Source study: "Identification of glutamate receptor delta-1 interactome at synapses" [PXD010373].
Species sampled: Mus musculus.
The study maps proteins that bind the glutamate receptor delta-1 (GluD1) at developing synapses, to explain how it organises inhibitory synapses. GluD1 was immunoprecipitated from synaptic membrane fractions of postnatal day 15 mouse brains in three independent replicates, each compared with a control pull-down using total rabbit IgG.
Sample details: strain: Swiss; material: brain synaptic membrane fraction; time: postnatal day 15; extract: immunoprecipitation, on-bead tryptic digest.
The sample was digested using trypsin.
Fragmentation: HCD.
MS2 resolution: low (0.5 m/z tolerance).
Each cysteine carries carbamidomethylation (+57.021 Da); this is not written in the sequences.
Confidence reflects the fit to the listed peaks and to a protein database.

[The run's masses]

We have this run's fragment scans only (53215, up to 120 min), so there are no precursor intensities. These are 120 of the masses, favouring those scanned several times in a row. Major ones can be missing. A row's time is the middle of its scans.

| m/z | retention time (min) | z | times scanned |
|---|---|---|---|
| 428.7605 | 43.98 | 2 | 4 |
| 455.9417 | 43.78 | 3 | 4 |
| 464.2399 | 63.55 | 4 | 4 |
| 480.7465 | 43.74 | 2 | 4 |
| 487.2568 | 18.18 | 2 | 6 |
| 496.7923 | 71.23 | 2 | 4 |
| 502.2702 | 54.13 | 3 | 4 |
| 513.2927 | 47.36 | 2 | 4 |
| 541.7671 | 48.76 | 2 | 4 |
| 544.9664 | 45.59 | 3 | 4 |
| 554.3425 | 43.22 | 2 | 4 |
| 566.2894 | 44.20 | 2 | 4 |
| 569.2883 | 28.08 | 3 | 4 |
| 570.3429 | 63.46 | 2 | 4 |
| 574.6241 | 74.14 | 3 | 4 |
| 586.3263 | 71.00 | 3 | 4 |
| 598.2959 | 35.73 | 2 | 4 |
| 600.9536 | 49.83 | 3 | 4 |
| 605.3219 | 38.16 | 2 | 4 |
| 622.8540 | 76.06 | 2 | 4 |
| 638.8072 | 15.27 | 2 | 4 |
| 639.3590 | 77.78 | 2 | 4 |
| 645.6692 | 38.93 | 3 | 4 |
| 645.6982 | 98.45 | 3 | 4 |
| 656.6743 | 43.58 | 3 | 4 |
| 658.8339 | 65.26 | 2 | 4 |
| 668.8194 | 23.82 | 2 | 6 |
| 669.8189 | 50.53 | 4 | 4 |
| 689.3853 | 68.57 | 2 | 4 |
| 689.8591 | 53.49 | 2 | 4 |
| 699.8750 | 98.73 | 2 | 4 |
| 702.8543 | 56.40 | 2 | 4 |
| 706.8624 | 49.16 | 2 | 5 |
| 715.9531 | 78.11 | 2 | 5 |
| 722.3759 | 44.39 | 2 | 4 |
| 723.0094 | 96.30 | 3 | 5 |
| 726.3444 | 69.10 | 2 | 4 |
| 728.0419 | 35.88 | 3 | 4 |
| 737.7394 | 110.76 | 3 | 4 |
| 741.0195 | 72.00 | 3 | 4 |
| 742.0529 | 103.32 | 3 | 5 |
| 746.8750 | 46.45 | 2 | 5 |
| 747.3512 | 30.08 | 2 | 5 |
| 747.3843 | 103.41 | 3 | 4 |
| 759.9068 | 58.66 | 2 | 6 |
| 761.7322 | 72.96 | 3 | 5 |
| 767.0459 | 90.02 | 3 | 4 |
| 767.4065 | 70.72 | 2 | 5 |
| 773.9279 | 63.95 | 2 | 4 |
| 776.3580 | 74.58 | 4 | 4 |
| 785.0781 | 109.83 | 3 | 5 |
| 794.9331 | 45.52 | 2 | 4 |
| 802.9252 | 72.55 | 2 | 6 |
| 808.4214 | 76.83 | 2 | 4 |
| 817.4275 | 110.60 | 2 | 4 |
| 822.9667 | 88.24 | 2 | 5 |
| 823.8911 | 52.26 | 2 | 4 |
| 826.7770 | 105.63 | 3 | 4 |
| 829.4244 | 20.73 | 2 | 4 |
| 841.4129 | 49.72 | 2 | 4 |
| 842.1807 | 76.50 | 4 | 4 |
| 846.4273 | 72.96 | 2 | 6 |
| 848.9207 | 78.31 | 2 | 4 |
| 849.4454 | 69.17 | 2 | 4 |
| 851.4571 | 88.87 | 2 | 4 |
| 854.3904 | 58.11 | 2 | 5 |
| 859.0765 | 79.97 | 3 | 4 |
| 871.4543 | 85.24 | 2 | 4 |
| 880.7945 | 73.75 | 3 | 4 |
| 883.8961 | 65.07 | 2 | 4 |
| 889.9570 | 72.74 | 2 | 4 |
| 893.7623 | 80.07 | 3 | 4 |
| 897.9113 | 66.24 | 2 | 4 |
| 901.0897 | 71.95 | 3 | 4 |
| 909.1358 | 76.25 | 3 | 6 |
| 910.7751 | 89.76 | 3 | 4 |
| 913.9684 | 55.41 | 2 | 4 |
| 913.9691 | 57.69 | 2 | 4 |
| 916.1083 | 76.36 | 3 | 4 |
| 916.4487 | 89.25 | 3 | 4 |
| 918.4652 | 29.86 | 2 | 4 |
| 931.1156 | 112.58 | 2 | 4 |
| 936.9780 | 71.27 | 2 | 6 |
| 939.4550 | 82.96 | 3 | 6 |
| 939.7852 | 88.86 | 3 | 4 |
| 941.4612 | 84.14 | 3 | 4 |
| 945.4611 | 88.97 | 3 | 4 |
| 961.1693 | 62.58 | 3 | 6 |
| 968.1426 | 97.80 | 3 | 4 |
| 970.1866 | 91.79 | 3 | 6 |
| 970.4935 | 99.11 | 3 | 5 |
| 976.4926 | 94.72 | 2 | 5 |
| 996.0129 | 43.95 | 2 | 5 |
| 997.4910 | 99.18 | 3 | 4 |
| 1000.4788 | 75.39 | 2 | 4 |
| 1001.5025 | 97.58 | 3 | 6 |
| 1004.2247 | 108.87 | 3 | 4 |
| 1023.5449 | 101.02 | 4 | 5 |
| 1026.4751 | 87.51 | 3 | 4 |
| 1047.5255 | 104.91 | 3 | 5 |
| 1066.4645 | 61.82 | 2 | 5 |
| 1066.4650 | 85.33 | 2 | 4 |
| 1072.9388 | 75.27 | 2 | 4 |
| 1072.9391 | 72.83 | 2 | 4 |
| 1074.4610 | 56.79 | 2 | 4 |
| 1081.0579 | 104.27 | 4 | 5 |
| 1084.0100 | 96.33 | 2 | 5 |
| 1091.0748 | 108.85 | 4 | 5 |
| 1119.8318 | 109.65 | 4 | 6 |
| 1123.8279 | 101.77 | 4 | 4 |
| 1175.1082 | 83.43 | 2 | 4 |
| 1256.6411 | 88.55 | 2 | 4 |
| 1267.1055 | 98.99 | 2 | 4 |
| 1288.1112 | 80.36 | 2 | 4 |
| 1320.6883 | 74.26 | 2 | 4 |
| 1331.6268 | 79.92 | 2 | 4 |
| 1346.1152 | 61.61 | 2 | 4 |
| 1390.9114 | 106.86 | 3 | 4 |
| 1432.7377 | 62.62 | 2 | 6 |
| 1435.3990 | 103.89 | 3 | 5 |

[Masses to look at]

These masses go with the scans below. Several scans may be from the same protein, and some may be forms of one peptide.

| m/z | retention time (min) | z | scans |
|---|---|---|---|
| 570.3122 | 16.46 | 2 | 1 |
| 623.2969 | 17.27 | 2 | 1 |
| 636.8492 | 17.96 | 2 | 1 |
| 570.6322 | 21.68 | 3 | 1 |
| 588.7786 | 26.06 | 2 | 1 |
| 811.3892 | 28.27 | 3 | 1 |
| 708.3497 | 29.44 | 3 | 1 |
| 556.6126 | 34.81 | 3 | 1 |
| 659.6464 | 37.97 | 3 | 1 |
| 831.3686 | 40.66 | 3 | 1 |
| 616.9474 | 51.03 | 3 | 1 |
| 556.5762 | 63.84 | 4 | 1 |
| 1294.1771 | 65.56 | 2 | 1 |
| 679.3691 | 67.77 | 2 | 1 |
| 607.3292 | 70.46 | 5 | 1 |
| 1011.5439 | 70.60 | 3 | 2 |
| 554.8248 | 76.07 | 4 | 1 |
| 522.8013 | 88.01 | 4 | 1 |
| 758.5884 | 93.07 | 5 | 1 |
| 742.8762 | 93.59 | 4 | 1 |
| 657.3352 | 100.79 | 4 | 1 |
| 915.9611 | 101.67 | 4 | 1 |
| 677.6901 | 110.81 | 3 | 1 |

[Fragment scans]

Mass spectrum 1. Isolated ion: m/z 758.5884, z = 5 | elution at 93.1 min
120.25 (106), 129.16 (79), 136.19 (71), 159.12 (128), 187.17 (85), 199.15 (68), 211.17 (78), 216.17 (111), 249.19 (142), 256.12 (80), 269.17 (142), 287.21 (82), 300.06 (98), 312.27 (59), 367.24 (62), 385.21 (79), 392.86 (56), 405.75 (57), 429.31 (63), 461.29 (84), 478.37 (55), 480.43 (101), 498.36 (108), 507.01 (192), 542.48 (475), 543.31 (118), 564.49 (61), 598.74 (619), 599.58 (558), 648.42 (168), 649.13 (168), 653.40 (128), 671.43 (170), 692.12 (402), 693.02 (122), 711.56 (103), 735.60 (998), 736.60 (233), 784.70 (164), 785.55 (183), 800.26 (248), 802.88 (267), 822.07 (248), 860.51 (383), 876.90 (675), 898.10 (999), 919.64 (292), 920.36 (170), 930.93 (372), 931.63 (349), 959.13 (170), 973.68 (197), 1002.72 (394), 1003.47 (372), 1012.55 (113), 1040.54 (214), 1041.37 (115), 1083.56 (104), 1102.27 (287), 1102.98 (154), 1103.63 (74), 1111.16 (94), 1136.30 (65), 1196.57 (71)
Labelled peaks: 120.25 [immonium F] | 129.16 [y1-H2O] | 159.12 [b2] | 269.17 [b3-H2O] | 287.21 [b3] | 367.24 [b4-NH3] | 392.86 [b8 2+] | 405.75 [y7 2+] | 461.29 [y4] | 507.01 [y9 2+] | 542.48 [y10 2+] | 598.74 [y11 2+ or y5] | 648.42 [y12 2+] | 653.40 [b7-H2O] | 671.43 [b7] | 692.12 [y13 2+] | 711.56 [y6] | 735.60 [y14 2+] | 822.07 [y22 3+] | 860.51 [y23 3+] | 898.10 [y24 3+] | 930.93 [y25 3+] | 973.68 [y26 3+] | 1002.72 [y27 3+] | 1012.55 [y9] | 1040.54 [y28 3+] | 1083.56 [y10] | 1102.27 [b20-H2O 2+ or y30 3+] | 1111.16 [b20 2+] | 1136.30 [y31 3+] | 1196.57 [y11]
Possible peptides:
  ASQPTSVISQVIDMRDEEFSVSSVLASDVIHASRK [near certain]
Protein: Serine/threonine-protein kinase MRCK alpha (Cdc42bpa, Q3UU96)

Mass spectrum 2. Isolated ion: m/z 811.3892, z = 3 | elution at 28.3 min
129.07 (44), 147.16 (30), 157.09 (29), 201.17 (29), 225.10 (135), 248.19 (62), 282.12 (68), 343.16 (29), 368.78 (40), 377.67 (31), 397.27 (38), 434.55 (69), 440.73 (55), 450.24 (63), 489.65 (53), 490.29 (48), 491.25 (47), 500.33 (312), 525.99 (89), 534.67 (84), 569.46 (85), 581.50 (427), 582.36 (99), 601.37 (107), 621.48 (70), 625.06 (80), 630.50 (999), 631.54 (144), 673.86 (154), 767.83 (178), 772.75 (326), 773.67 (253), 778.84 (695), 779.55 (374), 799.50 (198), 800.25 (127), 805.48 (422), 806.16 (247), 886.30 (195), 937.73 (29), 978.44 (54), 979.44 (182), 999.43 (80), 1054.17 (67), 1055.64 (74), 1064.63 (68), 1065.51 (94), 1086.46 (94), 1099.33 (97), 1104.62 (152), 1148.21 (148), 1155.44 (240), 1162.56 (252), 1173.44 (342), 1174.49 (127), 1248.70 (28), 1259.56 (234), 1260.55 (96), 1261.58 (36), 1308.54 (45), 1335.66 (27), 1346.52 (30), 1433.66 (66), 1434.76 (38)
Labelled peaks: 129.07 [y1-H2O] | 147.16 [y1] | 225.10 [b2] | 248.19 [y2] | 343.16 [b7 2+] | 397.27 [b4] | 440.73 [y8-H3PO4 2+] | 489.65 [y8 2+] | 500.33 [b10 2+] | 534.67 [b11-H2O 2+] | 581.50 [y11-H3PO4 2+] | 601.37 [y5] | 621.48 [y11-H2O 2+] | 625.06 [y12-H3PO4 2+] | 630.50 [y11 2+] | 673.86 [y12 2+] | 767.83 [b16-NH3 2+ or b16-H2O 2+] | 778.84 [precursor-H3PO4 3+] | 805.48 [precursor-H2O 3+] | 886.30 [b9] | 978.44 [y8] | 999.43 [b10] | 1054.17 [y20 2+] | 1055.64 [y21-H3PO4 2+] | 1064.63 [y10-H3PO4] | 1065.51 [y9] | 1086.46 [b11] | 1099.33 [y22-H3PO4 2+] | 1104.62 [y21 2+] | 1148.21 [y22 2+] | 1155.44 [b12-H2O] | 1162.56 [y10] | 1173.44 [b12] | 1174.49 [b12 isotope] | 1248.70 [y12-H3PO4] | 1259.56 [y11] | 1260.55 [y11 isotope] | 1335.66 [y13-H3PO4] | 1346.52 [y12] | 1433.66 [y13] | 1434.76 [y13 isotope]
Possible peptides:
  HSTASNSSNLSSPPSPIS[Phospho]PQKTK [very likely]
Protein: Serine/threonine-protein kinase MRCK alpha (Cdc42bpa, Q3UU96)

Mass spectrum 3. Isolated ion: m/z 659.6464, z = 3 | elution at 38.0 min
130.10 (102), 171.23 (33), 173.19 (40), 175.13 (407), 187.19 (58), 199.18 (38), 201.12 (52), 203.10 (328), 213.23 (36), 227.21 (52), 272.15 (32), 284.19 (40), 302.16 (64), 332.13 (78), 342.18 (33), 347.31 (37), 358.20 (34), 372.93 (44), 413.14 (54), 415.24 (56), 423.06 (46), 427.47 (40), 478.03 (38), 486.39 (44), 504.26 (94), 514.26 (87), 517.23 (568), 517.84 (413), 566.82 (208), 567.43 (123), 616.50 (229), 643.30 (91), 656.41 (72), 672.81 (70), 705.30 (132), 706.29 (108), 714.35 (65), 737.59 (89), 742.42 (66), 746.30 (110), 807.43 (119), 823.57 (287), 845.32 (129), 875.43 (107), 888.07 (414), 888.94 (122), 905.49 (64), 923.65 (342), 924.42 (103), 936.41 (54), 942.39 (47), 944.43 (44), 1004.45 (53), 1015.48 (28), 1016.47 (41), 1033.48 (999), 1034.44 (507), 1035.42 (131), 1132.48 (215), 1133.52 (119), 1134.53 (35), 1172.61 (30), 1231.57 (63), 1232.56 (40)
Labelled peaks: 130.10 [y1-NH3] | 175.13 [a2] | 203.10 [b2] | 332.13 [b3] | 504.26 [y4] | 517.23 [y9 2+] | 566.82 [y10 2+] | 616.50 [y11 2+] | 672.81 [y12 2+] | 706.29 [y6] | 737.59 [y13 2+ or b14 2+] | 746.30 [b7] | 807.43 [y7] | 823.57 [y15 2+] | 845.32 [b8] | 888.07 [y16 2+] | 923.65 [y17 2+] | 936.41 [y8] | 944.43 [b9] | 1015.48 [y9-H2O] | 1016.47 [y9-NH3] | 1033.48 [y9] | 1034.44 [y9 isotope] | 1132.48 [y10] | 1133.52 [y10 isotope] | 1231.57 [y11] | 1232.56 [y11 isotope]
Possible peptides:
  MAEGDELVVPETSDNSRK [near certain]
Protein: Serine/threonine-protein kinase MRCK alpha (Cdc42bpa, Q3UU96)

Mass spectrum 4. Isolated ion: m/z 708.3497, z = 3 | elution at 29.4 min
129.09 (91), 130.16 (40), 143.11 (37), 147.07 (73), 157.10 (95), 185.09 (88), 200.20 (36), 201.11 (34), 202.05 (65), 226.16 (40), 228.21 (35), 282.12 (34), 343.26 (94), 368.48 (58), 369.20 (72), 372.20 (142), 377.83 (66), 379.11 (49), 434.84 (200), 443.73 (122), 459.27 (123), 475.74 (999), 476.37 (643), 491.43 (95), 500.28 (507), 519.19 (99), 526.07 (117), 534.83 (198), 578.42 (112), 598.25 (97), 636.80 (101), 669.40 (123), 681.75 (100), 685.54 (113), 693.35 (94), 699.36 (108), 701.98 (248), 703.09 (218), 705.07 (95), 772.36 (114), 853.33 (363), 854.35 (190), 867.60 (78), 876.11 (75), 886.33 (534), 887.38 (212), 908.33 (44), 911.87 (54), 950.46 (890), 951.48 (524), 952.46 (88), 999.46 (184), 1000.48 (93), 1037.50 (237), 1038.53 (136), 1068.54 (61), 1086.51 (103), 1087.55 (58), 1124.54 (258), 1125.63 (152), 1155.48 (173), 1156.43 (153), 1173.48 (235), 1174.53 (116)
Compared with scan 2, the neutral mass is about 309.12 Da lighter. Shared peaks include scan 2's b7 2+, b9, b10, b10 2+, b11, b12 and y1. Moved by the same mass, divided by the ion's charge: scan 2's y8 to 669.40 (y6 here), y10 to 853.33 (y8 here), y11 to 950.46 (y9 here), y11 2+ to 475.74 (y9 2+ here), y12 to 1037.50 (y10 here).
Labelled peaks: 129.09 [y1-H2O] | 147.07 [y1] | 343.26 [b7 2+] | 369.20 [a4] | 372.20 [y3] | 379.11 [b4-H2O] | 443.73 [b9 2+] | 459.27 [y4] | 475.74 [y9 2+] | 491.43 [b10-H2O 2+] | 500.28 [b10 2+] | 519.19 [y10 2+] | 534.83 [b11-H2O 2+] | 578.42 [b12-H2O 2+] | 598.25 [b6] | 669.40 [y6] | 772.36 [b8] | 853.33 [y8] | 854.35 [y8 isotope] | 867.60 [b18-H2O 2+] | 886.33 [b9] | 887.38 [b9 isotope] | 950.46 [y9] | 951.48 [y9 isotope] | 999.46 [b10] | 1000.48 [b10 isotope] | 1037.50 [y10] | 1038.53 [y10 isotope] | 1086.51 [b11] | 1087.55 [b11 isotope] | 1124.54 [y11] | 1125.63 [y11 isotope] | 1155.48 [b12-H2O] | 1156.43 [b12-H2O isotope] | 1173.48 [b12] | 1174.53 [b12 isotope]
Possible peptides:
  HSTASNSSNLSSPPSPISPQK [near certain]
Protein: Serine/threonine-protein kinase MRCK alpha (Cdc42bpa, Q3UU96)

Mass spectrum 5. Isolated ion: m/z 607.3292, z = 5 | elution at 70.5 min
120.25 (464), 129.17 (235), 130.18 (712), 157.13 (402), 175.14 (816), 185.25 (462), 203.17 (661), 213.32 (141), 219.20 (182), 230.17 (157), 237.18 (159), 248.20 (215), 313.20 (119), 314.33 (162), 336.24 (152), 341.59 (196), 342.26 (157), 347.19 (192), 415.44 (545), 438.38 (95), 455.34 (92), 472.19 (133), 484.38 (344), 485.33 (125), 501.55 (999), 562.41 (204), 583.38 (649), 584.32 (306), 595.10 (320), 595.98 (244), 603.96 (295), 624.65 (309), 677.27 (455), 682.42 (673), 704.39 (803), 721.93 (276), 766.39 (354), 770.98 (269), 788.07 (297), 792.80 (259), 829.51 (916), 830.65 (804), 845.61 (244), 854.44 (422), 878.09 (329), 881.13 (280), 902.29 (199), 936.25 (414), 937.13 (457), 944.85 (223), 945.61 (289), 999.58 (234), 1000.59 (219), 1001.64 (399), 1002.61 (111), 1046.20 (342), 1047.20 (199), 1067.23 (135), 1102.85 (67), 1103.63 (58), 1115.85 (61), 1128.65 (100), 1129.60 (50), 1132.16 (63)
Labelled peaks: 120.25 [immonium F] | 129.17 [y1-H2O] | 175.14 [a2] | 203.17 [b2] | 230.17 [y2-H2O] | 237.18 [b5 2+] | 248.20 [y2] | 313.20 [b3-H2O] | 347.19 [y3] | 415.44 [y7 2+] | 455.34 [b5-H2O] | 484.38 [y4] | 485.33 [y4 isotope] | 583.38 [y5] | 584.32 [y5 isotope] | 603.96 [precursor-H2O 5+] | 682.42 [y6] | 792.80 [y21 3+] | 829.51 [y7] | 878.09 [y24 3+] | 999.58 [y9] | 1046.20 [b20 2+] | 1102.85 [b21 2+] | 1128.65 [y10] | 1129.60 [y10 isotope] | 1132.16 [y20 2+]
Possible peptides:
  TTQAAAIIDHERIALGNEEGLFVVHVTK [near certain]
Protein: Serine/threonine-protein kinase MRCK alpha (Cdc42bpa, Q3UU96)

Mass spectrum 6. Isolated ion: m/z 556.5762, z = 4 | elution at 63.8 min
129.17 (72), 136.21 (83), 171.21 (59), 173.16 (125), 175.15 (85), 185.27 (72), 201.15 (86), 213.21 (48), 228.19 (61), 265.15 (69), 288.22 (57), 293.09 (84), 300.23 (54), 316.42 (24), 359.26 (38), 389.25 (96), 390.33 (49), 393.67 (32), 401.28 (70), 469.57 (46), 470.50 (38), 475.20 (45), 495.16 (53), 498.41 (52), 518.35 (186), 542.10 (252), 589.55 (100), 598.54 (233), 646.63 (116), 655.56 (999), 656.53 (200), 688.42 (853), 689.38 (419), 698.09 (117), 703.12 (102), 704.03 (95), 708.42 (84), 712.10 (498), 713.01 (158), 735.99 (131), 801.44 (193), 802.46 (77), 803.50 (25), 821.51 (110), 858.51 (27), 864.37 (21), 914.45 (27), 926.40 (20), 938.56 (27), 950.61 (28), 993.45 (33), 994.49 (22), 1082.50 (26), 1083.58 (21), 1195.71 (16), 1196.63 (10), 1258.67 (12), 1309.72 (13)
Labelled peaks: 175.15 [y1] | 228.19 [b2] | 288.22 [y2] | 316.42 [y5 2+] | 389.25 [y3] | 401.28 [y7 2+] | 498.41 [b9 2+] | 518.35 [y4] | 542.10 [b10 2+] | 589.55 [b11-H2O 2+] | 598.54 [b11 2+] | 655.56 [b12 2+] | 688.42 [y6] | 689.38 [y6 isotope] | 703.12 [b13-H2O 2+] | 708.42 [b6] | 712.10 [b13 2+] | 801.44 [y7] | 802.46 [y7 isotope] | 914.45 [y8] | 938.56 [b8] | 1082.50 [b10] | 1083.58 [b10 isotope] | 1195.71 [b11] | 1196.63 [b11 isotope] | 1309.72 [b12]
Possible peptides:
  KVRPLNTEGSLNLLGLETIR [near certain]
Protein: Serine/threonine-protein kinase MRCK alpha (Cdc42bpa, Q3UU96)

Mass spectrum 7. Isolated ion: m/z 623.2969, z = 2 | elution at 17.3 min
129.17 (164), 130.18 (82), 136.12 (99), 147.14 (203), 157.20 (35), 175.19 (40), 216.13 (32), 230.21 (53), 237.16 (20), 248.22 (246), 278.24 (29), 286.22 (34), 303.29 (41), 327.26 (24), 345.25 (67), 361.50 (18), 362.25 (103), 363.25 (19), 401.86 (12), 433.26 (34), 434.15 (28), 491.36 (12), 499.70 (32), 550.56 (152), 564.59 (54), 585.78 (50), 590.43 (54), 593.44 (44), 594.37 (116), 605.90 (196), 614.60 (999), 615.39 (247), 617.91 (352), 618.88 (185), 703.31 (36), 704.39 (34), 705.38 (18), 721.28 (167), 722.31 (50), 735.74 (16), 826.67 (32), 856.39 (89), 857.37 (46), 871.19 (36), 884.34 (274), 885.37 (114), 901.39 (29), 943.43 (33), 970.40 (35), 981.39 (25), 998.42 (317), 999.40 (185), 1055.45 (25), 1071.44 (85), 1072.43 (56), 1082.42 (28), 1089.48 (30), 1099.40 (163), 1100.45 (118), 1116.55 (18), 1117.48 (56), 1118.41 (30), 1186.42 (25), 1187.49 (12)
Labelled peaks: 129.17 [a1 or y1-H2O] | 136.12 [immonium Y] | 147.14 [y1] | 230.21 [y2-H2O] | 248.22 [y2] | 286.22 [b2] | 345.25 [y3-NH3] | 362.25 [y3] | 363.25 [y3 isotope] | 433.26 [b3] | 594.37 [y5-H2O] | 614.60 [precursor-H2O 2+] | 703.31 [b7-H2O] | 721.28 [b7] | 722.31 [b7 isotope] | 856.39 [a8] | 884.34 [b8] | 885.37 [b8 isotope] | 943.43 [y9-NH3] | 970.40 [a9] | 981.39 [b9-NH3] | 998.42 [b9] | 999.40 [b9 isotope] | 1071.44 [y10-H2O or a10] | 1082.42 [b10-NH3] | 1089.48 [y10] | 1099.40 [b10] | 1100.45 [b10 isotope]
Possible peptides:
  REFSGGSYNTK [near certain]
Protein: Serine/threonine-protein kinase MRCK alpha (Cdc42bpa, Q3UU96)

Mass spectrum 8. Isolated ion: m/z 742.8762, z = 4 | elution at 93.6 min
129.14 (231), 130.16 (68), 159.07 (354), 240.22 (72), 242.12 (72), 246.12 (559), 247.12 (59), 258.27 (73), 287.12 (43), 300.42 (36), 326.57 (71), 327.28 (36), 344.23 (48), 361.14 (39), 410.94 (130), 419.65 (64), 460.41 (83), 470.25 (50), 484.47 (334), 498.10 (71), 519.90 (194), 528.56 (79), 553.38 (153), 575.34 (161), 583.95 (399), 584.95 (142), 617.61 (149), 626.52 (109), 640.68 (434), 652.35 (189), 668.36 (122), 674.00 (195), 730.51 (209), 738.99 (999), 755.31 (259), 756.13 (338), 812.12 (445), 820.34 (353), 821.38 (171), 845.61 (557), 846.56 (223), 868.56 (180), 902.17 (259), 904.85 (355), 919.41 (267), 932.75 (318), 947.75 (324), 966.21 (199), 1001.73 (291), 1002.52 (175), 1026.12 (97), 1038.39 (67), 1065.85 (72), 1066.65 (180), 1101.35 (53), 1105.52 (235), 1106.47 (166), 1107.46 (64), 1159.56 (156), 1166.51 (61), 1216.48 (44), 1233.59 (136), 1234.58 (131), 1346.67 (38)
Labelled peaks: 159.07 [immonium W] | 240.22 [b2-H2O] | 246.12 [y2] | 326.57 [b6 2+] | 361.14 [y3] | 410.94 [y7 2+ or b7-H2O 2+] | 419.65 [b7 2+] | 460.41 [y8 2+] | 484.47 [b8 2+] | 519.90 [b9 2+] | 553.38 [y9 2+] | 583.95 [b10 2+] | 617.61 [y10 2+] | 640.68 [b11 2+] | 652.35 [b6] | 668.36 [y17 3+] | 674.00 [y11 2+] | 730.51 [y12 2+] | 755.31 [b13 2+] | 812.12 [b14 2+] | 820.34 [y7] | 845.61 [y14 2+] | 868.56 [b15 2+] | 902.17 [y15 2+] | 904.85 [y23 3+] | 919.41 [y8] | 932.75 [b16 2+] | 947.75 [y24 3+] | 966.21 [y16 2+] | 1001.73 [y17 2+] | 1038.39 [b9] | 1105.52 [y9] | 1106.47 [y9 isotope] | 1159.56 [y19 2+] | 1166.51 [b10] | 1216.48 [y10-NH3] | 1233.59 [y10] | 1234.58 [y10 isotope] | 1346.67 [y11]
Possible peptides:
  KESVAHWEAQITEIIQWVSDEKDAR [near certain]
Protein: Serine/threonine-protein kinase MRCK alpha (Cdc42bpa, Q3UU96)

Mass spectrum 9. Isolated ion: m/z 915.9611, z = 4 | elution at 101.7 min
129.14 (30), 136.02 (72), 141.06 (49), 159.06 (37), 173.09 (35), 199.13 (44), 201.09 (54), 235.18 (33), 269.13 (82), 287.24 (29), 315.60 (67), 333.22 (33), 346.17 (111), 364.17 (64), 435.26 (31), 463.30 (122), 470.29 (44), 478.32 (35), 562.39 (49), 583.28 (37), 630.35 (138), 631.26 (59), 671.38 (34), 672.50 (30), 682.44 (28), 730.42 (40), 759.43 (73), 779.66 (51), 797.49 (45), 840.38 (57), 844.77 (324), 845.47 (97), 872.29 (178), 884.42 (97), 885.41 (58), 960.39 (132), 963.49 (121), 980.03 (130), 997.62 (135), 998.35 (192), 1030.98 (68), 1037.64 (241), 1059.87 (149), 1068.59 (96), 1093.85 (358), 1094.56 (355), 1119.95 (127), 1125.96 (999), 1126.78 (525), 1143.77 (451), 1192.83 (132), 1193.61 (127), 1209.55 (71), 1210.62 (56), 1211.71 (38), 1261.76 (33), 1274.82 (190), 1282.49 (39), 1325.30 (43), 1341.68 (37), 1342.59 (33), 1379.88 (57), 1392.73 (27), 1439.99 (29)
Compared with scan 1, this peptide measures about 128.09 Da lighter. The peaks in common include that scan's b2, b3 and b7. Moved by the same mass, divided by the ion's charge: scan 1's y4 to 333.22 (y3 here), y6 to 583.28 (y5 here), y9 to 884.42 (y8 here), y10 2+ to 478.32 (y9 2+ here), y11 to 1068.59 (y10 here).
Labelled peaks: 141.06 [b2-H2O] | 159.06 [b2] | 269.13 [b3-H2O] | 287.24 [b3] | 333.22 [y3] | 470.29 [y4] | 478.32 [y9 2+] | 583.28 [y5] | 671.38 [b7] | 682.44 [y6] | 797.49 [y7] | 884.42 [y8] | 885.41 [y8 isotope] | 997.62 [y27 3+] | 1059.87 [y29 3+] | 1068.59 [y10] | 1119.95 [y31-H2O 3+ or y31-NH3 3+] | 1125.96 [y31 3+] | 1341.68 [y13] | 1342.59 [y13 isotope]
Possible peptides:
  ASQPTSVISQVIDMRDEEFSVSSVLASDVIHASR [very likely]
Protein: Serine/threonine-protein kinase MRCK alpha (Cdc42bpa, Q3UU96)

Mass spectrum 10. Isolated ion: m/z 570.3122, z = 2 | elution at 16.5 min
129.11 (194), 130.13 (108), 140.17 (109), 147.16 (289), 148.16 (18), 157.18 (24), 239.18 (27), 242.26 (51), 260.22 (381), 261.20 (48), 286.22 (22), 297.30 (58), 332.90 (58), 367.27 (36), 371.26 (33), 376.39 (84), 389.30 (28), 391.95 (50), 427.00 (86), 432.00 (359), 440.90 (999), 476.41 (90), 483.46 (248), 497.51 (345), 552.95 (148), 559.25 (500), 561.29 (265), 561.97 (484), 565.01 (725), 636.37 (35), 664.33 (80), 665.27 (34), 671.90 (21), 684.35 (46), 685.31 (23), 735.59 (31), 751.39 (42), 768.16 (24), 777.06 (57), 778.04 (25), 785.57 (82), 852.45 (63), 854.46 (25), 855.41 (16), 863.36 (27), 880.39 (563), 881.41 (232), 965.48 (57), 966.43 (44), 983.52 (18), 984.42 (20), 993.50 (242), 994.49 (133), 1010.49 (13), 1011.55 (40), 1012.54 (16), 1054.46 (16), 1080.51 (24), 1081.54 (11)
Labelled peaks: 129.11 [a1 or y1-H2O] | 147.16 [y1] | 242.26 [y2-H2O] | 260.22 [y2] | 286.22 [b2] | 371.26 [y3-H2O] | 376.39 [b7 2+] | 389.30 [y3] | 440.90 [b8 2+] | 476.41 [y4] | 483.46 [y9-H2O 2+] | 497.51 [b9 2+] | 561.29 [precursor-H2O 2+] | 636.37 [a6] | 664.33 [b6] | 665.27 [b6 isotope] | 684.35 [y6] | 685.31 [y6 isotope] | 751.39 [b7] | 852.45 [a8] | 854.46 [y8] | 855.41 [y8 isotope] | 863.36 [b8-NH3] | 880.39 [b8] | 881.41 [b8 isotope] | 983.52 [y9] | 993.50 [b9] | 994.49 [b9 isotope]
Possible peptides:
  REGIHASEIK [near certain]
Protein: Serine/threonine-protein kinase MRCK alpha (Cdc42bpa, Q3UU96)

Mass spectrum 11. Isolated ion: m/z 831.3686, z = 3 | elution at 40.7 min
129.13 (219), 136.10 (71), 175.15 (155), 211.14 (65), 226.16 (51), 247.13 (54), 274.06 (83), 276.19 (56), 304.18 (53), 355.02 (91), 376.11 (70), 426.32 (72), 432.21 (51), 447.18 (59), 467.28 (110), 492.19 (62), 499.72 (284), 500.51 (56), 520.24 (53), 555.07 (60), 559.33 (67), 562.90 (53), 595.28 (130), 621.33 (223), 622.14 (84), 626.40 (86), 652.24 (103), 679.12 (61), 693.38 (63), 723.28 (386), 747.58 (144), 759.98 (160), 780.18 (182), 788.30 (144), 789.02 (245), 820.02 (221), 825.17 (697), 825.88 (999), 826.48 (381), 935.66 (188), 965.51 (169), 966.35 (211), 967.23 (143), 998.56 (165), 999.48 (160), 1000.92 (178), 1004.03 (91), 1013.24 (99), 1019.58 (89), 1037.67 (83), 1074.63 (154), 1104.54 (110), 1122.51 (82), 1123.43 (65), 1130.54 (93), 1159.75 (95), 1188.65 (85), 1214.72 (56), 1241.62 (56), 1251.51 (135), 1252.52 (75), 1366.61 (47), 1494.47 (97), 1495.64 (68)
Labelled peaks: 136.10 [immonium Y] | 175.15 [y1] | 304.18 [y2] | 426.32 [y6 2+] | 432.21 [b4] | 467.28 [y3] | 499.72 [y7 2+] | 595.28 [y4] | 621.33 [y9 2+] | 626.40 [b10 2+] | 723.28 [y5] | 825.17 [precursor-H2O 3+] | 966.35 [y14 2+] | 998.56 [y7] | 1013.24 [b16 2+] | 1074.63 [y16 2+] | 1104.54 [b9-H2O] | 1122.51 [b9] | 1123.43 [b9 isotope] | 1159.75 [b18 2+] | 1241.62 [y9] | 1251.51 [b10] | 1252.52 [b10 isotope] | 1494.47 [b12] | 1495.64 [b12 isotope]
Possible peptides:
  ESQSEREEFENEFKQQYER [near certain]
Protein: Serine/threonine-protein kinase MRCK alpha (Cdc42bpa, Q3UU96)

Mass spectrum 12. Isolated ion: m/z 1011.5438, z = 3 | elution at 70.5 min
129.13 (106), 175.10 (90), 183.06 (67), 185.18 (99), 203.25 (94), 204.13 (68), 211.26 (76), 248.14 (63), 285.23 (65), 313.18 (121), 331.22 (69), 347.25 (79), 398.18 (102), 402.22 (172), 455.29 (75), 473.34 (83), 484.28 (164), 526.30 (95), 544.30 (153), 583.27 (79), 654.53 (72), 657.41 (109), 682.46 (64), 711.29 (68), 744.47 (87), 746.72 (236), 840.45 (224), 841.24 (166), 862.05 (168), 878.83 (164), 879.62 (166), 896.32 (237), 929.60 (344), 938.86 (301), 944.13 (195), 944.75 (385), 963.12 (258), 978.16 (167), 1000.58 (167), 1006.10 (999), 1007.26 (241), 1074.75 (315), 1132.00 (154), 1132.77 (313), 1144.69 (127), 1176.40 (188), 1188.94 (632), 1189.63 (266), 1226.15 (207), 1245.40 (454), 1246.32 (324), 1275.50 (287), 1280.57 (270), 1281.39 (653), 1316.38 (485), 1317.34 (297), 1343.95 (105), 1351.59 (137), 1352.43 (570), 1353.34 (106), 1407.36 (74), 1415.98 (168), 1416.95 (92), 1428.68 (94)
The same neutral mass as scan 5, in a different charge state and at about the same time. Shared peaks include scan 5's b2, y2, y3, y4, y5, y6 and y20 2+.
Labelled peaks: 129.13 [y1-H2O] | 175.10 [a2] | 185.18 [b2-H2O] | 203.25 [b2] | 248.14 [y2] | 313.18 [b3-H2O] | 331.22 [b3] | 347.25 [y3] | 402.22 [b4] | 455.29 [b5-H2O] | 473.34 [b5] | 484.28 [y4] | 526.30 [b6-H2O] | 544.30 [b6] | 583.27 [y5] | 654.53 [b12 2+] | 657.41 [b7] | 682.46 [y6] | 746.72 [b14 2+] | 879.62 [b17-H2O 2+] | 896.32 [b25 3+] | 929.60 [b26 3+] | 963.12 [b27 3+] | 978.16 [y27 3+] | 1006.10 [y18 2+] | 1074.75 [y19 2+] | 1132.00 [y20 2+] | 1176.40 [b22 2+] | 1188.94 [y21 2+] | 1245.40 [y22 2+] | 1275.50 [b24 2+] | 1280.57 [y23 2+] | 1316.38 [y24 2+] | 1343.95 [b25 2+] | 1351.59 [y25 2+] | 1415.98 [y26 2+] | 1428.68 [y13]
Possible peptides:
  TTQAAAIIDHERIALGNEEGLFVVHVTK [near certain]
Protein: Serine/threonine-protein kinase MRCK alpha (Cdc42bpa, Q3UU96)

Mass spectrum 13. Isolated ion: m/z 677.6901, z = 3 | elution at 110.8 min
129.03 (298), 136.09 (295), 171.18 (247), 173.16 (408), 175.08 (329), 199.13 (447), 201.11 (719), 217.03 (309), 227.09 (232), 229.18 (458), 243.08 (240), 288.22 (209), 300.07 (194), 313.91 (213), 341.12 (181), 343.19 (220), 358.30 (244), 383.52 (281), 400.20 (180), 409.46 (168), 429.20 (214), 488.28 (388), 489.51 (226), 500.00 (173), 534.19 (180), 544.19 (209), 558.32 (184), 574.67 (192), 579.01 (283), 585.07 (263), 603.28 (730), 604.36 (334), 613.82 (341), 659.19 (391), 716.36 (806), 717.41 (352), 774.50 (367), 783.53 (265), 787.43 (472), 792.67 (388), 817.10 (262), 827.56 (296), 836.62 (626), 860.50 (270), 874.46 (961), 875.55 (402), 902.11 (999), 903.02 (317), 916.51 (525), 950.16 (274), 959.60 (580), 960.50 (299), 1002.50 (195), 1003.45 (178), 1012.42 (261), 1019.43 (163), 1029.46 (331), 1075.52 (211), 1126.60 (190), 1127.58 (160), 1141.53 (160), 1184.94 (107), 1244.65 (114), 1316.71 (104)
Labelled peaks: 175.08 [y1] | 201.11 [a2] | 229.18 [b2] | 288.22 [y2] | 400.20 [y3-NH3] | 429.20 [b4-H2O] | 488.28 [y4] | 558.32 [y10 2+] | 603.28 [y5] | 604.36 [y5 isotope] | 613.82 [b11-H2O 2+ or y11-H2O 2+] | 716.36 [y6] | 717.41 [y6 isotope] | 787.43 [y7 or b7] | 827.56 [y15-H2O 2+] | 836.62 [y15 2+] | 874.46 [y8] | 875.55 [y8 isotope] | 902.11 [y16 2+] | 916.51 [b8] | 959.60 [y17 2+] | 1002.50 [y9] | 1029.46 [b9] | 1244.65 [y11 or b11]
Possible peptides:
  LDMSARLELQSALDAEIR [near certain]
Protein: Serine/threonine-protein kinase MRCK alpha (Cdc42bpa, Q3UU96)

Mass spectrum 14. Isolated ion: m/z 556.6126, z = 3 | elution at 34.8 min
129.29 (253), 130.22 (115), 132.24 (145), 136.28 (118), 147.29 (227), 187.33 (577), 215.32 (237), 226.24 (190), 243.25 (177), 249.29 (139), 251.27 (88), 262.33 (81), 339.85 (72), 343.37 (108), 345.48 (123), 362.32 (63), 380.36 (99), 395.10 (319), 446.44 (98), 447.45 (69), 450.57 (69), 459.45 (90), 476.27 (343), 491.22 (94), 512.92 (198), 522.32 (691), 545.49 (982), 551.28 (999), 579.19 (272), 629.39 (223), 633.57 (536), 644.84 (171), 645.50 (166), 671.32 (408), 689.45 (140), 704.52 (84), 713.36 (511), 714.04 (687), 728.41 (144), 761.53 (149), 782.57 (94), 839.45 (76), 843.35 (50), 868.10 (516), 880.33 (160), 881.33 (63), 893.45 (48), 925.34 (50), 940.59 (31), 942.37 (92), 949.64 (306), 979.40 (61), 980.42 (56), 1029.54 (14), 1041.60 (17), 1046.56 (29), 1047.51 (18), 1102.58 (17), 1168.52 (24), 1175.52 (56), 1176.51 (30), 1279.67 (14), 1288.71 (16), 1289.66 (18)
Labelled peaks: 129.29 [y1-H2O] | 147.29 [y1] | 215.32 [a2] | 226.24 [b2-NH3] | 243.25 [b2] | 262.33 [y2] | 345.48 [y6 2+] | 362.32 [b3-H2O] | 380.36 [b3] | 395.10 [y7 2+] | 446.44 [y4] | 450.57 [y8-H2O 2+] | 459.45 [y8 2+] | 476.27 [y12 3+ or b4-NH3] | 545.49 [b9-H2O 2+] | 644.84 [y11 2+] | 689.45 [y6] | 713.36 [y12 2+] | 761.53 [b13 2+] | 880.33 [b7] | 881.33 [b7 isotope] | 979.40 [b8] | 1046.56 [y9] | 1047.51 [y9 isotope] | 1175.52 [y10] | 1176.51 [y10 isotope] | 1288.71 [y11]
Possible peptides:
  NQHLEEEVKDLADK [near certain]
Protein: Serine/threonine-protein kinase MRCK alpha (Cdc42bpa, Q3UU96)

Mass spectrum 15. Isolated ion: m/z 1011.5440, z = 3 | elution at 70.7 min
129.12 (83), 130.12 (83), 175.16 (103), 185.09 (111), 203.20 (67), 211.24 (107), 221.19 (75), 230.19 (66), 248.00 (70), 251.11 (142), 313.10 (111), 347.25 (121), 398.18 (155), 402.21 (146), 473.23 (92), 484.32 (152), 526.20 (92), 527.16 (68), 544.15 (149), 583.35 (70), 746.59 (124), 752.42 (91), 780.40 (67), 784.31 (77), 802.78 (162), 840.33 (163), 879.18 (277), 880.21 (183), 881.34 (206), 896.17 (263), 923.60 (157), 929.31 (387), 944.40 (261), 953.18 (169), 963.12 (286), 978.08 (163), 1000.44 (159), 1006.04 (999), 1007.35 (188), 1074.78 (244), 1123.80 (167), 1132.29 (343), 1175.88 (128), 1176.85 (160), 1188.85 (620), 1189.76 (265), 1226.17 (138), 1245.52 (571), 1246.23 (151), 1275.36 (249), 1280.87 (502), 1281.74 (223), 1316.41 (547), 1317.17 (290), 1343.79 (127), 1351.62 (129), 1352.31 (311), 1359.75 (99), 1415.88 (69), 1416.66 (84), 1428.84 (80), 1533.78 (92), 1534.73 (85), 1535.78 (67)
The same neutral mass as scan 5, in a different charge state and at about the same time. Shared peaks include that scan's b2, y2, y3, y4, y5 and y20 2+.
Labelled peaks: 129.12 [y1-H2O] | 175.16 [a2] | 185.09 [b2-H2O] | 203.20 [b2] | 230.19 [y2-H2O] | 248.00 [y2] | 313.10 [b3-H2O] | 347.25 [y3] | 402.21 [b4] | 473.23 [b5] | 484.32 [y4] | 526.20 [b6-H2O] | 544.15 [b6] | 583.35 [y5] | 746.59 [b14 2+] | 752.42 [b8-H2O] | 802.78 [b15 2+] | 929.31 [b26 3+] | 953.18 [b18 2+] | 963.12 [b27 3+] | 978.08 [y27 3+] | 1074.78 [y19 2+] | 1132.29 [y20 2+] | 1188.85 [y21 2+] | 1245.52 [y22 2+] | 1275.36 [b24 2+] | 1280.87 [y23 2+] | 1316.41 [y24 2+] | 1343.79 [b25 2+] | 1351.62 [y25 2+] | 1415.88 [y26 2+] | 1428.84 [y13]
Possible peptides:
  TTQAAAIIDHERIALGNEEGLFVVHVTK [near certain]
Protein: Serine/threonine-protein kinase MRCK alpha (Cdc42bpa, Q3UU96)

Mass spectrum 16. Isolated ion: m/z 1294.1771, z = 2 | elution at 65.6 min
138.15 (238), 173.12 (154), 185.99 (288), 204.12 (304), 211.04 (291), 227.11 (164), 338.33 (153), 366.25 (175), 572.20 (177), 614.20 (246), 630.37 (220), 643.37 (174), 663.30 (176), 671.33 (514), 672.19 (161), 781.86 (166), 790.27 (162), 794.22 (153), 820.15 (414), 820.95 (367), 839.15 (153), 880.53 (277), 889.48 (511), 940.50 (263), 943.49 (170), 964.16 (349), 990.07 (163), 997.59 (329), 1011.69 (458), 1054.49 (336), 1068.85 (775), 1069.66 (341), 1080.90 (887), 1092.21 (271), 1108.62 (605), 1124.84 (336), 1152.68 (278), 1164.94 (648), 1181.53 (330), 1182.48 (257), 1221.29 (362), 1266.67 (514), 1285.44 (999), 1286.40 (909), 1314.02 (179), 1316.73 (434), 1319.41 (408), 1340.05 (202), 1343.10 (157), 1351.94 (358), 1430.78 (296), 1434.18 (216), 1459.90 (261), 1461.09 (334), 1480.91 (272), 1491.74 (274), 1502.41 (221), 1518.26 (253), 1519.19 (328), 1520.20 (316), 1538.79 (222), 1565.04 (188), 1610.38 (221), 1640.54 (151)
Labelled peaks: 227.11 [b2] | 614.20 [y5] | 671.33 [y6] | 672.19 [y6 isotope] | 794.22 [y15 2+] | 940.50 [y9] | 997.59 [y10] | 1080.90 [y20 2+] | 1181.53 [y22 2+] | 1221.29 [b23 2+] | 1285.44 [precursor-H2O 2+] | 1459.90 [b13]
Possible peptides:
  LISNPTNFNHIAHMGPGDGIQILK [very likely]
Protein: Serine/threonine-protein kinase MRCK alpha (Cdc42bpa, Q3UU96)

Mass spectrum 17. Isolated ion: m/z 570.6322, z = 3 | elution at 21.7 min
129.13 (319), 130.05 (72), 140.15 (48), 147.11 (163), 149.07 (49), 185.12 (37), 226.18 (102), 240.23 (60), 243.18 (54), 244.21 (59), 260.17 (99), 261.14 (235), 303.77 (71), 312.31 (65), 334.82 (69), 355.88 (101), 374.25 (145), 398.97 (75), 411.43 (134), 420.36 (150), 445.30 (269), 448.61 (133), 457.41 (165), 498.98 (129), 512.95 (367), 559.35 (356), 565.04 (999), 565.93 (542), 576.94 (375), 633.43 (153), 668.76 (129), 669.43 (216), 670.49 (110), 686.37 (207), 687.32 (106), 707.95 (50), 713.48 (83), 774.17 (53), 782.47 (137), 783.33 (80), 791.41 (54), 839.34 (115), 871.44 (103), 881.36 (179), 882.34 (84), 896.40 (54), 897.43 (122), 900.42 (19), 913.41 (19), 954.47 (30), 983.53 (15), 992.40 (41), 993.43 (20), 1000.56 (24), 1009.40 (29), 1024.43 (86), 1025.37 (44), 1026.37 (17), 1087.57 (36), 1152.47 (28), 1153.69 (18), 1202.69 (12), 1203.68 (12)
Labelled peaks: 129.13 [y1-H2O] | 147.11 [y1] | 240.23 [b2-H2O] | 243.18 [y2-H2O] | 244.21 [y2-NH3] | 261.14 [y2] | 312.31 [b5 2+] | 355.88 [b6 2+] | 374.25 [y3] | 411.43 [b7-H2O 2+] | 420.36 [b7 2+] | 445.30 [y4] | 448.61 [b8 2+] | 512.95 [b9 2+] | 565.04 [precursor-H2O 3+] | 576.94 [b10 2+] | 633.43 [b11 2+] | 668.76 [b12 2+] | 686.37 [y6] | 687.32 [y6 isotope] | 782.47 [b14 2+ or y14-H2O 2+] | 791.41 [y14 2+] | 839.34 [b7] | 871.44 [y8] | 896.40 [b8] | 1000.56 [y9] | 1024.43 [b9] | 1025.37 [b9 isotope] | 1087.57 [y10] | 1152.47 [b10] | 1202.69 [y11]
Possible peptides:
  KELHDSEGQQLALNK [near certain]
Protein: Serine/threonine-protein kinase MRCK alpha (Cdc42bpa, Q3UU96)

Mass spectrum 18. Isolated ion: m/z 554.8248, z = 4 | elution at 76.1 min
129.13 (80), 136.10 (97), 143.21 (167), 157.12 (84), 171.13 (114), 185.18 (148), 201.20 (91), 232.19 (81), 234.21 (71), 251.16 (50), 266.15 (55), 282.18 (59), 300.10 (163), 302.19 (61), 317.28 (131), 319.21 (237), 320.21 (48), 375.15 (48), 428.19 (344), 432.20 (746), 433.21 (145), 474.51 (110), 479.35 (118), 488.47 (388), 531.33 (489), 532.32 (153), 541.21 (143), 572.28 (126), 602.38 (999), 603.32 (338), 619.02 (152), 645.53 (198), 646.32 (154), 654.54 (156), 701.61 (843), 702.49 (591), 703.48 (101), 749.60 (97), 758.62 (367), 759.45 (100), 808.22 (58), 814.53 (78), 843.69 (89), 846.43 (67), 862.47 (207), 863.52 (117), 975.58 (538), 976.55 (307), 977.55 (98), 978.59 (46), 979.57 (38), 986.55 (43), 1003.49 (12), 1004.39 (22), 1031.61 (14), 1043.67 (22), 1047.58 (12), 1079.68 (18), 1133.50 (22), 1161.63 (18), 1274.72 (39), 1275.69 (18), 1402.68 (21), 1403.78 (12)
Labelled peaks: 157.12 [y1-H2O] | 232.19 [y2] | 266.15 [y5 2+] | 319.21 [y3] | 375.15 [b6 2+] | 432.20 [y4] | 433.21 [y4 isotope] | 479.35 [a4 or b8-H2O 2+] | 488.47 [b8 2+] | 531.33 [y5] | 532.32 [y5 isotope] | 602.38 [y6] | 603.32 [y6 isotope] | 701.61 [y7 or b12 2+] | 749.60 [b13-H2O 2+ or b6] | 758.62 [b13 2+] | 808.22 [b14 2+] | 814.53 [y8] | 843.69 [b15 2+] | 846.43 [y16-H2O 2+] | 862.47 [b7] | 863.52 [b7 isotope] | 975.58 [b8] | 976.55 [b8 isotope] | 1274.72 [b11] | 1275.69 [b11 isotope] | 1402.68 [b12] | 1403.78 [b12 isotope]
Possible peptides:
  KIHQIELIPSDQLVAVISGR [near certain]
Protein: Serine/threonine-protein kinase MRCK alpha (Cdc42bpa, Q3UU96)

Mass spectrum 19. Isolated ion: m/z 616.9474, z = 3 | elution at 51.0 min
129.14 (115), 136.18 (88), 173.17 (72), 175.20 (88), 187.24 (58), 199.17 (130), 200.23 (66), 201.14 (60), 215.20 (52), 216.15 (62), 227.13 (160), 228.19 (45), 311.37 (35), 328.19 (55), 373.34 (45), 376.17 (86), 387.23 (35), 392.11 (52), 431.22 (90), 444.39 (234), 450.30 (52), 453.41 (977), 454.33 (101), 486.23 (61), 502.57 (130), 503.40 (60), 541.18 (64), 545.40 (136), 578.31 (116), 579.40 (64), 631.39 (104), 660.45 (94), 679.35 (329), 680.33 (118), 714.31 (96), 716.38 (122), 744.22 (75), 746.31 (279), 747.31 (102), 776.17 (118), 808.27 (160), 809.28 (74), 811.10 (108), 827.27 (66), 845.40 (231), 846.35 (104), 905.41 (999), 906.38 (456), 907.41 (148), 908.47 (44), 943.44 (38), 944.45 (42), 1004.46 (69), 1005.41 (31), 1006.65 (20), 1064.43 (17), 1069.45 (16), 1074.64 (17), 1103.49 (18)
Compared with scan 3, this peptide measures about 128.10 Da lighter. The peaks in common include that scan's b7, b8 and b9. Moved by the same mass: scan 3's y4 to 376.17 (y3 here), y6 to 578.31 (y5 here), y7 to 679.35 (y6 here), y8 to 808.27 (y7 here), y9 to 905.41 (y8 here).
Labelled peaks: 175.20 [y1] | 376.17 [y3] | 444.39 [y8-H2O 2+] | 453.41 [y8 2+] | 486.23 [b5-H2O] | 502.57 [y9 2+] | 578.31 [y5] | 679.35 [y6] | 680.33 [y6 isotope] | 746.31 [b7] | 747.31 [b7 isotope] | 808.27 [y7] | 809.28 [y7 isotope] | 845.40 [b8] | 846.35 [b8 isotope] | 905.41 [y8] | 906.38 [y8 isotope] | 944.45 [b9] | 1004.46 [y9] | 1005.41 [y9 isotope] | 1103.49 [y10]
Possible peptides:
  MAEGDELVVPETSDNSR [near certain]
Protein: Serine/threonine-protein kinase MRCK alpha (Cdc42bpa, Q3UU96)

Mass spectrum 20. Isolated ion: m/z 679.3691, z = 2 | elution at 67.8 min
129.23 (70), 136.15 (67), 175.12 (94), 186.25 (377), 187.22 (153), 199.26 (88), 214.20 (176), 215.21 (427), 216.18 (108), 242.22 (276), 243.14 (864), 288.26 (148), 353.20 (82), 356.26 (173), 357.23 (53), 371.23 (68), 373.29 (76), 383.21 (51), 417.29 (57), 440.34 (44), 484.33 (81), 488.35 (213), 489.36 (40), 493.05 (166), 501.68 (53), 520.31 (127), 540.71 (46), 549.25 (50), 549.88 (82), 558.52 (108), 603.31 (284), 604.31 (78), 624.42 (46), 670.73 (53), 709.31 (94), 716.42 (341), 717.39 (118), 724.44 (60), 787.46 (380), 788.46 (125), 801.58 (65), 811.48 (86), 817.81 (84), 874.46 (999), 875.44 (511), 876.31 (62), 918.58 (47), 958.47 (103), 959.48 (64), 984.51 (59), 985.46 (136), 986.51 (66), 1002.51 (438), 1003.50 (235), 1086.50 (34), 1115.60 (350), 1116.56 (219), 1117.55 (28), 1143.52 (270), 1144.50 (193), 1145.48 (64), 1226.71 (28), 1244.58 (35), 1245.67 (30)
Against scan 13, this peptide measures about 673.32 Da lighter. Recurring here: that scan's y1, y2, y4, y5, y6, y8, y9 and y10 2+. Moved by the same mass: scan 13's b8 to 243.14 (b2 here), b9 to 356.26 (b3 here).
Labelled peaks: 175.12 [y1] | 215.21 [a2] | 243.14 [b2] | 288.26 [y2] | 356.26 [b3] | 357.23 [b3 isotope] | 417.29 [y3] | 484.33 [b4] | 488.35 [y4] | 489.36 [y4 isotope] | 558.52 [y10 2+] | 603.31 [y5] | 604.31 [y5 isotope] | 624.42 [b6-H2O] | 716.42 [y6] | 717.39 [y6 isotope] | 787.46 [y7] | 788.46 [y7 isotope] | 874.46 [y8] | 875.44 [y8 isotope] | 984.51 [y9-H2O] | 985.46 [y9-NH3] | 986.51 [y9-NH3 isotope] | 1002.51 [y9] | 1003.50 [y9 isotope] | 1115.60 [y10] | 1116.56 [y10 isotope] | 1226.71 [y11-H2O] | 1244.58 [y11] | 1245.67 [y11 isotope]
Possible peptides:
  LELQSALDAEIR [near certain]
Protein: Serine/threonine-protein kinase MRCK alpha (Cdc42bpa, Q3UU96)

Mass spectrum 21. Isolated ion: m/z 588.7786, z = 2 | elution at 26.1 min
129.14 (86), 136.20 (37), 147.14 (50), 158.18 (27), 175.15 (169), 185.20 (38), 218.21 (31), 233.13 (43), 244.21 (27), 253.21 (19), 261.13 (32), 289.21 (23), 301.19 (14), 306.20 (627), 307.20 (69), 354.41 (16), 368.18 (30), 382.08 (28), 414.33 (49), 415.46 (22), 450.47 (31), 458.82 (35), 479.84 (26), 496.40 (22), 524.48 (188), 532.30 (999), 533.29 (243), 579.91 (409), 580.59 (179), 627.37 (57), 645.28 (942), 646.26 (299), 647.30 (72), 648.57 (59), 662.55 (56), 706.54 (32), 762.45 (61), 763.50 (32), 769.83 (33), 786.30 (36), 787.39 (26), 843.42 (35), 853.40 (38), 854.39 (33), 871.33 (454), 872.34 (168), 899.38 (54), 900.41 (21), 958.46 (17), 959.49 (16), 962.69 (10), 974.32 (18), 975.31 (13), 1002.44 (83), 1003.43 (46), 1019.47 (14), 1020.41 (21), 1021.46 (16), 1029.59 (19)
Labelled peaks: 158.18 [y1-NH3] | 175.15 [y1] | 233.13 [a2] | 261.13 [b2] | 289.21 [y2-NH3] | 306.20 [y2] | 458.82 [y7 2+] | 524.48 [y8 2+] | 532.30 [y4] | 533.29 [y4 isotope] | 579.91 [precursor-H2O 2+] | 580.59 [precursor-NH3 2+] | 627.37 [b5-H2O] | 645.28 [b5] | 646.26 [b5 isotope] | 786.30 [y6-NH3] | 843.42 [a7] | 853.40 [b7-H2O] | 871.33 [b7] | 872.34 [b7 isotope] | 899.38 [y7-NH3] | 900.41 [y7-NH3 isotope] | 1002.44 [b8] | 1003.43 [b8 isotope]
Possible peptides:
  EMLRDPEMR [near certain]
Protein: Serine/threonine-protein kinase MRCK alpha (Cdc42bpa, Q3UU96)

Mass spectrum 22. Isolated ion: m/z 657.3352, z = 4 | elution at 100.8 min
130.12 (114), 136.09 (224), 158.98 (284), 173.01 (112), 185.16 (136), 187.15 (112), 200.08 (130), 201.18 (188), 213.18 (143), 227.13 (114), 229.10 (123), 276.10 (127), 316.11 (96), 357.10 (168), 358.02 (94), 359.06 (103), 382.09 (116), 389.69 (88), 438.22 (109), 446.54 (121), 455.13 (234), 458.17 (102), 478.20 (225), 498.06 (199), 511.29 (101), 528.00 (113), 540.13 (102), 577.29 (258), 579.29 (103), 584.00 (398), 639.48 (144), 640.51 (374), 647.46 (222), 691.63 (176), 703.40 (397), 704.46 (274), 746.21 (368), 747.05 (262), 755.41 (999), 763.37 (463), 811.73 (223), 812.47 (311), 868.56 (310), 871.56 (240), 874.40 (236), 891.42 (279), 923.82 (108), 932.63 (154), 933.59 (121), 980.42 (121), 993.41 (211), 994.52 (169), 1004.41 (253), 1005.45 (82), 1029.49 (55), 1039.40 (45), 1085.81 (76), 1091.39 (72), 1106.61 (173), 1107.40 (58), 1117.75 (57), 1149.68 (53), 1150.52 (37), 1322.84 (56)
Relative to scan 8, the neutral mass is about 342.16 Da lighter. Recurring here: scan 8's b10 2+, b11 2+, b13 2+, b15 2+ and b16 2+. Moved by the same mass: scan 8's y7 to 478.20 (y4 here), y8 to 577.29 (y5 here), y9 to 763.37 (y6 here), y10 to 891.42 (y7 here), y11 to 1004.41 (y8 here).
Labelled peaks: 158.98 [immonium W] | 173.01 [b3 2+] | 276.10 [y2] | 478.20 [y4] | 577.29 [y5] | 584.00 [b10 2+] | 640.51 [b11 2+] | 746.21 [b19 3+] | 755.41 [b13 2+] | 763.37 [y6] | 868.56 [b15 2+] | 874.40 [y7-NH3] | 891.42 [y7] | 932.63 [b16 2+] | 1004.41 [y8] | 1005.45 [y8 isotope] | 1117.75 [y9]
Possible peptides:
  KESVAHWEAQITEIIQWVSDEK [near certain]
Protein: Serine/threonine-protein kinase MRCK alpha (Cdc42bpa, Q3UU96)

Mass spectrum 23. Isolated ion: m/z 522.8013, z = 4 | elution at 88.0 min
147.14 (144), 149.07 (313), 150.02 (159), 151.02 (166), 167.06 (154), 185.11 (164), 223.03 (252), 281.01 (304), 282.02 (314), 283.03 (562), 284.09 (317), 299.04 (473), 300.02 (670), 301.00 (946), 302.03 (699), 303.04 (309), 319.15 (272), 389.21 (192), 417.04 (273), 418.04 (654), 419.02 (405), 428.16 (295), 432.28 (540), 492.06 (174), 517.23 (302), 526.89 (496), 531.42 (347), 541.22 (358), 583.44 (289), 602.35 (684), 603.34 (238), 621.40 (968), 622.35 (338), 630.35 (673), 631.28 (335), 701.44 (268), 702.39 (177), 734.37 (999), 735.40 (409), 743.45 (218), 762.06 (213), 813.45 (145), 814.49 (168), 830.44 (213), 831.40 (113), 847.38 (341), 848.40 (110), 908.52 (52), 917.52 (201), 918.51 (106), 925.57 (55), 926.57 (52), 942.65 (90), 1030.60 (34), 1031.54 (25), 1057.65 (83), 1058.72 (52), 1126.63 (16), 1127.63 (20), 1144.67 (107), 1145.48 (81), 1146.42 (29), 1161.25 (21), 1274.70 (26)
Relative to scan 18, the neutral mass is about 128.09 Da lighter. Shared peaks include scan 18's y3, y4, y5, y6 and y8. Moved by the same mass: scan 18's b8 to 847.38 (b7 here), b12 to 1274.70 (b11 here).
Labelled peaks: 223.03 [a2] | 319.15 [y3] | 432.28 [y4] | 492.06 [b4] | 531.42 [y5] | 602.35 [y6] | 621.40 [b5 or y12 2+] | 701.44 [y7] | 734.37 [b6 or y14 2+] | 814.49 [y8] | 830.44 [b7-NH3] | 831.40 [b7-NH3 isotope] | 847.38 [b7] | 848.40 [b7 isotope] | 925.57 [y9-NH3] | 942.65 [y9] | 1057.65 [y10] | 1058.72 [y10 isotope] | 1126.63 [y11-H2O] | 1144.67 [y11] | 1145.48 [y11 isotope] | 1274.70 [b11]
Possible peptides:
  IHQIELIPSDQLVAVISGR [near certain]
Protein: Serine/threonine-protein kinase MRCK alpha (Cdc42bpa, Q3UU96)

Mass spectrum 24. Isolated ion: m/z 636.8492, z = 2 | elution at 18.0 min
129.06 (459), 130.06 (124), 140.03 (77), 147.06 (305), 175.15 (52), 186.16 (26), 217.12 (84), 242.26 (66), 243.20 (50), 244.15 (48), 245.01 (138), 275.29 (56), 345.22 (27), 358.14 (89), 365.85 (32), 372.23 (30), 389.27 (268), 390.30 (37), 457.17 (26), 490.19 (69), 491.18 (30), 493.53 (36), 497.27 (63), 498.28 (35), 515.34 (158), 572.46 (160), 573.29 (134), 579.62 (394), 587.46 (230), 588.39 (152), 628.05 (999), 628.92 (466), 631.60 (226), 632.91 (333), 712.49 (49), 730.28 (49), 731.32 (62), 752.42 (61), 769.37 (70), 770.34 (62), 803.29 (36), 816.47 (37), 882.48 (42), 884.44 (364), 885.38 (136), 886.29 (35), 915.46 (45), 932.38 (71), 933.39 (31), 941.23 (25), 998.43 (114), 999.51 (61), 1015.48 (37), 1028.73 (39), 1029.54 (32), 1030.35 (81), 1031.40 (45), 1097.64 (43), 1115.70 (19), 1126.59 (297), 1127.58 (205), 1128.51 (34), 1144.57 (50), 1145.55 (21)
Labelled peaks: 129.06 [y1-H2O] | 147.06 [y1] | 217.12 [a2] | 245.01 [b2] | 275.29 [y2] | 358.14 [b3] | 372.23 [y3-NH3] | 389.27 [y3] | 390.30 [y3 isotope] | 457.17 [b4] | 579.62 [y10 2+] | 628.05 [precursor-H2O 2+] | 712.49 [b6] | 752.42 [b7-NH3] | 769.37 [b7] | 816.47 [y7] | 884.44 [b8] | 885.38 [b8 isotope] | 915.46 [y8] | 998.43 [b9] | 999.51 [b9 isotope] | 1028.73 [y9] | 1029.54 [y9 isotope] | 1126.59 [b10] | 1127.58 [b10 isotope]
Possible peptides:
  DEIVRVGDNKK [near certain]
Protein: Serine/threonine-protein kinase MRCK alpha (Cdc42bpa, Q3UU96)

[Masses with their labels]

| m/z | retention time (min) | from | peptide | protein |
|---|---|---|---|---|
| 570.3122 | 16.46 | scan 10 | REGIHASEIK | Cdc42bpa |
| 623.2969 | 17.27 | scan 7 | REFSGGSYNTK | Cdc42bpa |
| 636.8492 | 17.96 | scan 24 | DEIVRVGDNKK | Cdc42bpa |
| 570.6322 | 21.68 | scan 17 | KELHDSEGQQLALNK | Cdc42bpa |
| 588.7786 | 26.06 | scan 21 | EMLRDPEMR | Cdc42bpa |
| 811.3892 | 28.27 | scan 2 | HSTASNSSNLSSPPSPIS[Phospho]PQKTK | Cdc42bpa |
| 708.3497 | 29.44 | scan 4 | HSTASNSSNLSSPPSPISPQK | Cdc42bpa |
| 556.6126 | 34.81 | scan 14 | NQHLEEEVKDLADK | Cdc42bpa |
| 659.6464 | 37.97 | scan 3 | MAEGDELVVPETSDNSRK | Cdc42bpa |
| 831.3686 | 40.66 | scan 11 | ESQSEREEFENEFKQQYER | Cdc42bpa |
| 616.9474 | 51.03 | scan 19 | MAEGDELVVPETSDNSR | Cdc42bpa |
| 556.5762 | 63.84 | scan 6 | KVRPLNTEGSLNLLGLETIR | Cdc42bpa |
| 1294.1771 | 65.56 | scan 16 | LISNPTNFNHIAHMGPGDGIQILK | Cdc42bpa |
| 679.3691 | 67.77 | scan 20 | LELQSALDAEIR | Cdc42bpa |
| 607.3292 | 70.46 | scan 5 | TTQAAAIIDHERIALGNEEGLFVVHVTK | Cdc42bpa |
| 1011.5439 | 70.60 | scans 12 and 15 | TTQAAAIIDHERIALGNEEGLFVVHVTK | Cdc42bpa |
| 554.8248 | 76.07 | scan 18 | KIHQIELIPSDQLVAVISGR | Cdc42bpa |
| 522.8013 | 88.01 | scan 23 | IHQIELIPSDQLVAVISGR | Cdc42bpa |
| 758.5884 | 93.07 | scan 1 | ASQPTSVISQVIDMRDEEFSVSSVLASDVIHASRK | Cdc42bpa |
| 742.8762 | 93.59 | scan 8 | KESVAHWEAQITEIIQWVSDEKDAR | Cdc42bpa |
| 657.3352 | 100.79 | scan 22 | KESVAHWEAQITEIIQWVSDEK | Cdc42bpa |
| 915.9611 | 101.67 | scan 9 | ASQPTSVISQVIDMRDEEFSVSSVLASDVIHASR | Cdc42bpa |
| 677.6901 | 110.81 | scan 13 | LDMSARLELQSALDAEIR | Cdc42bpa |

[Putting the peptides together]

- Scans 1, 2, 3, 4, 5, 6, 7, 8, 9, 10, 11, 12, 13, 14, 15, 16, 17, 18, 19, 20, 21, 22, 23 and 24: 22 peptides of Serine/threonine-protein kinase MRCK alpha (Cdc42bpa, Q3UU96). These scans cover residues 707-716, 720-734, 749-767, 797-835, 874-891, 1110-1144, 1216-1273, 1475-1494, 1502-1519, 1546-1554, 1557-1580, 1635-1645 and 1683-1705 of its 1719 residues.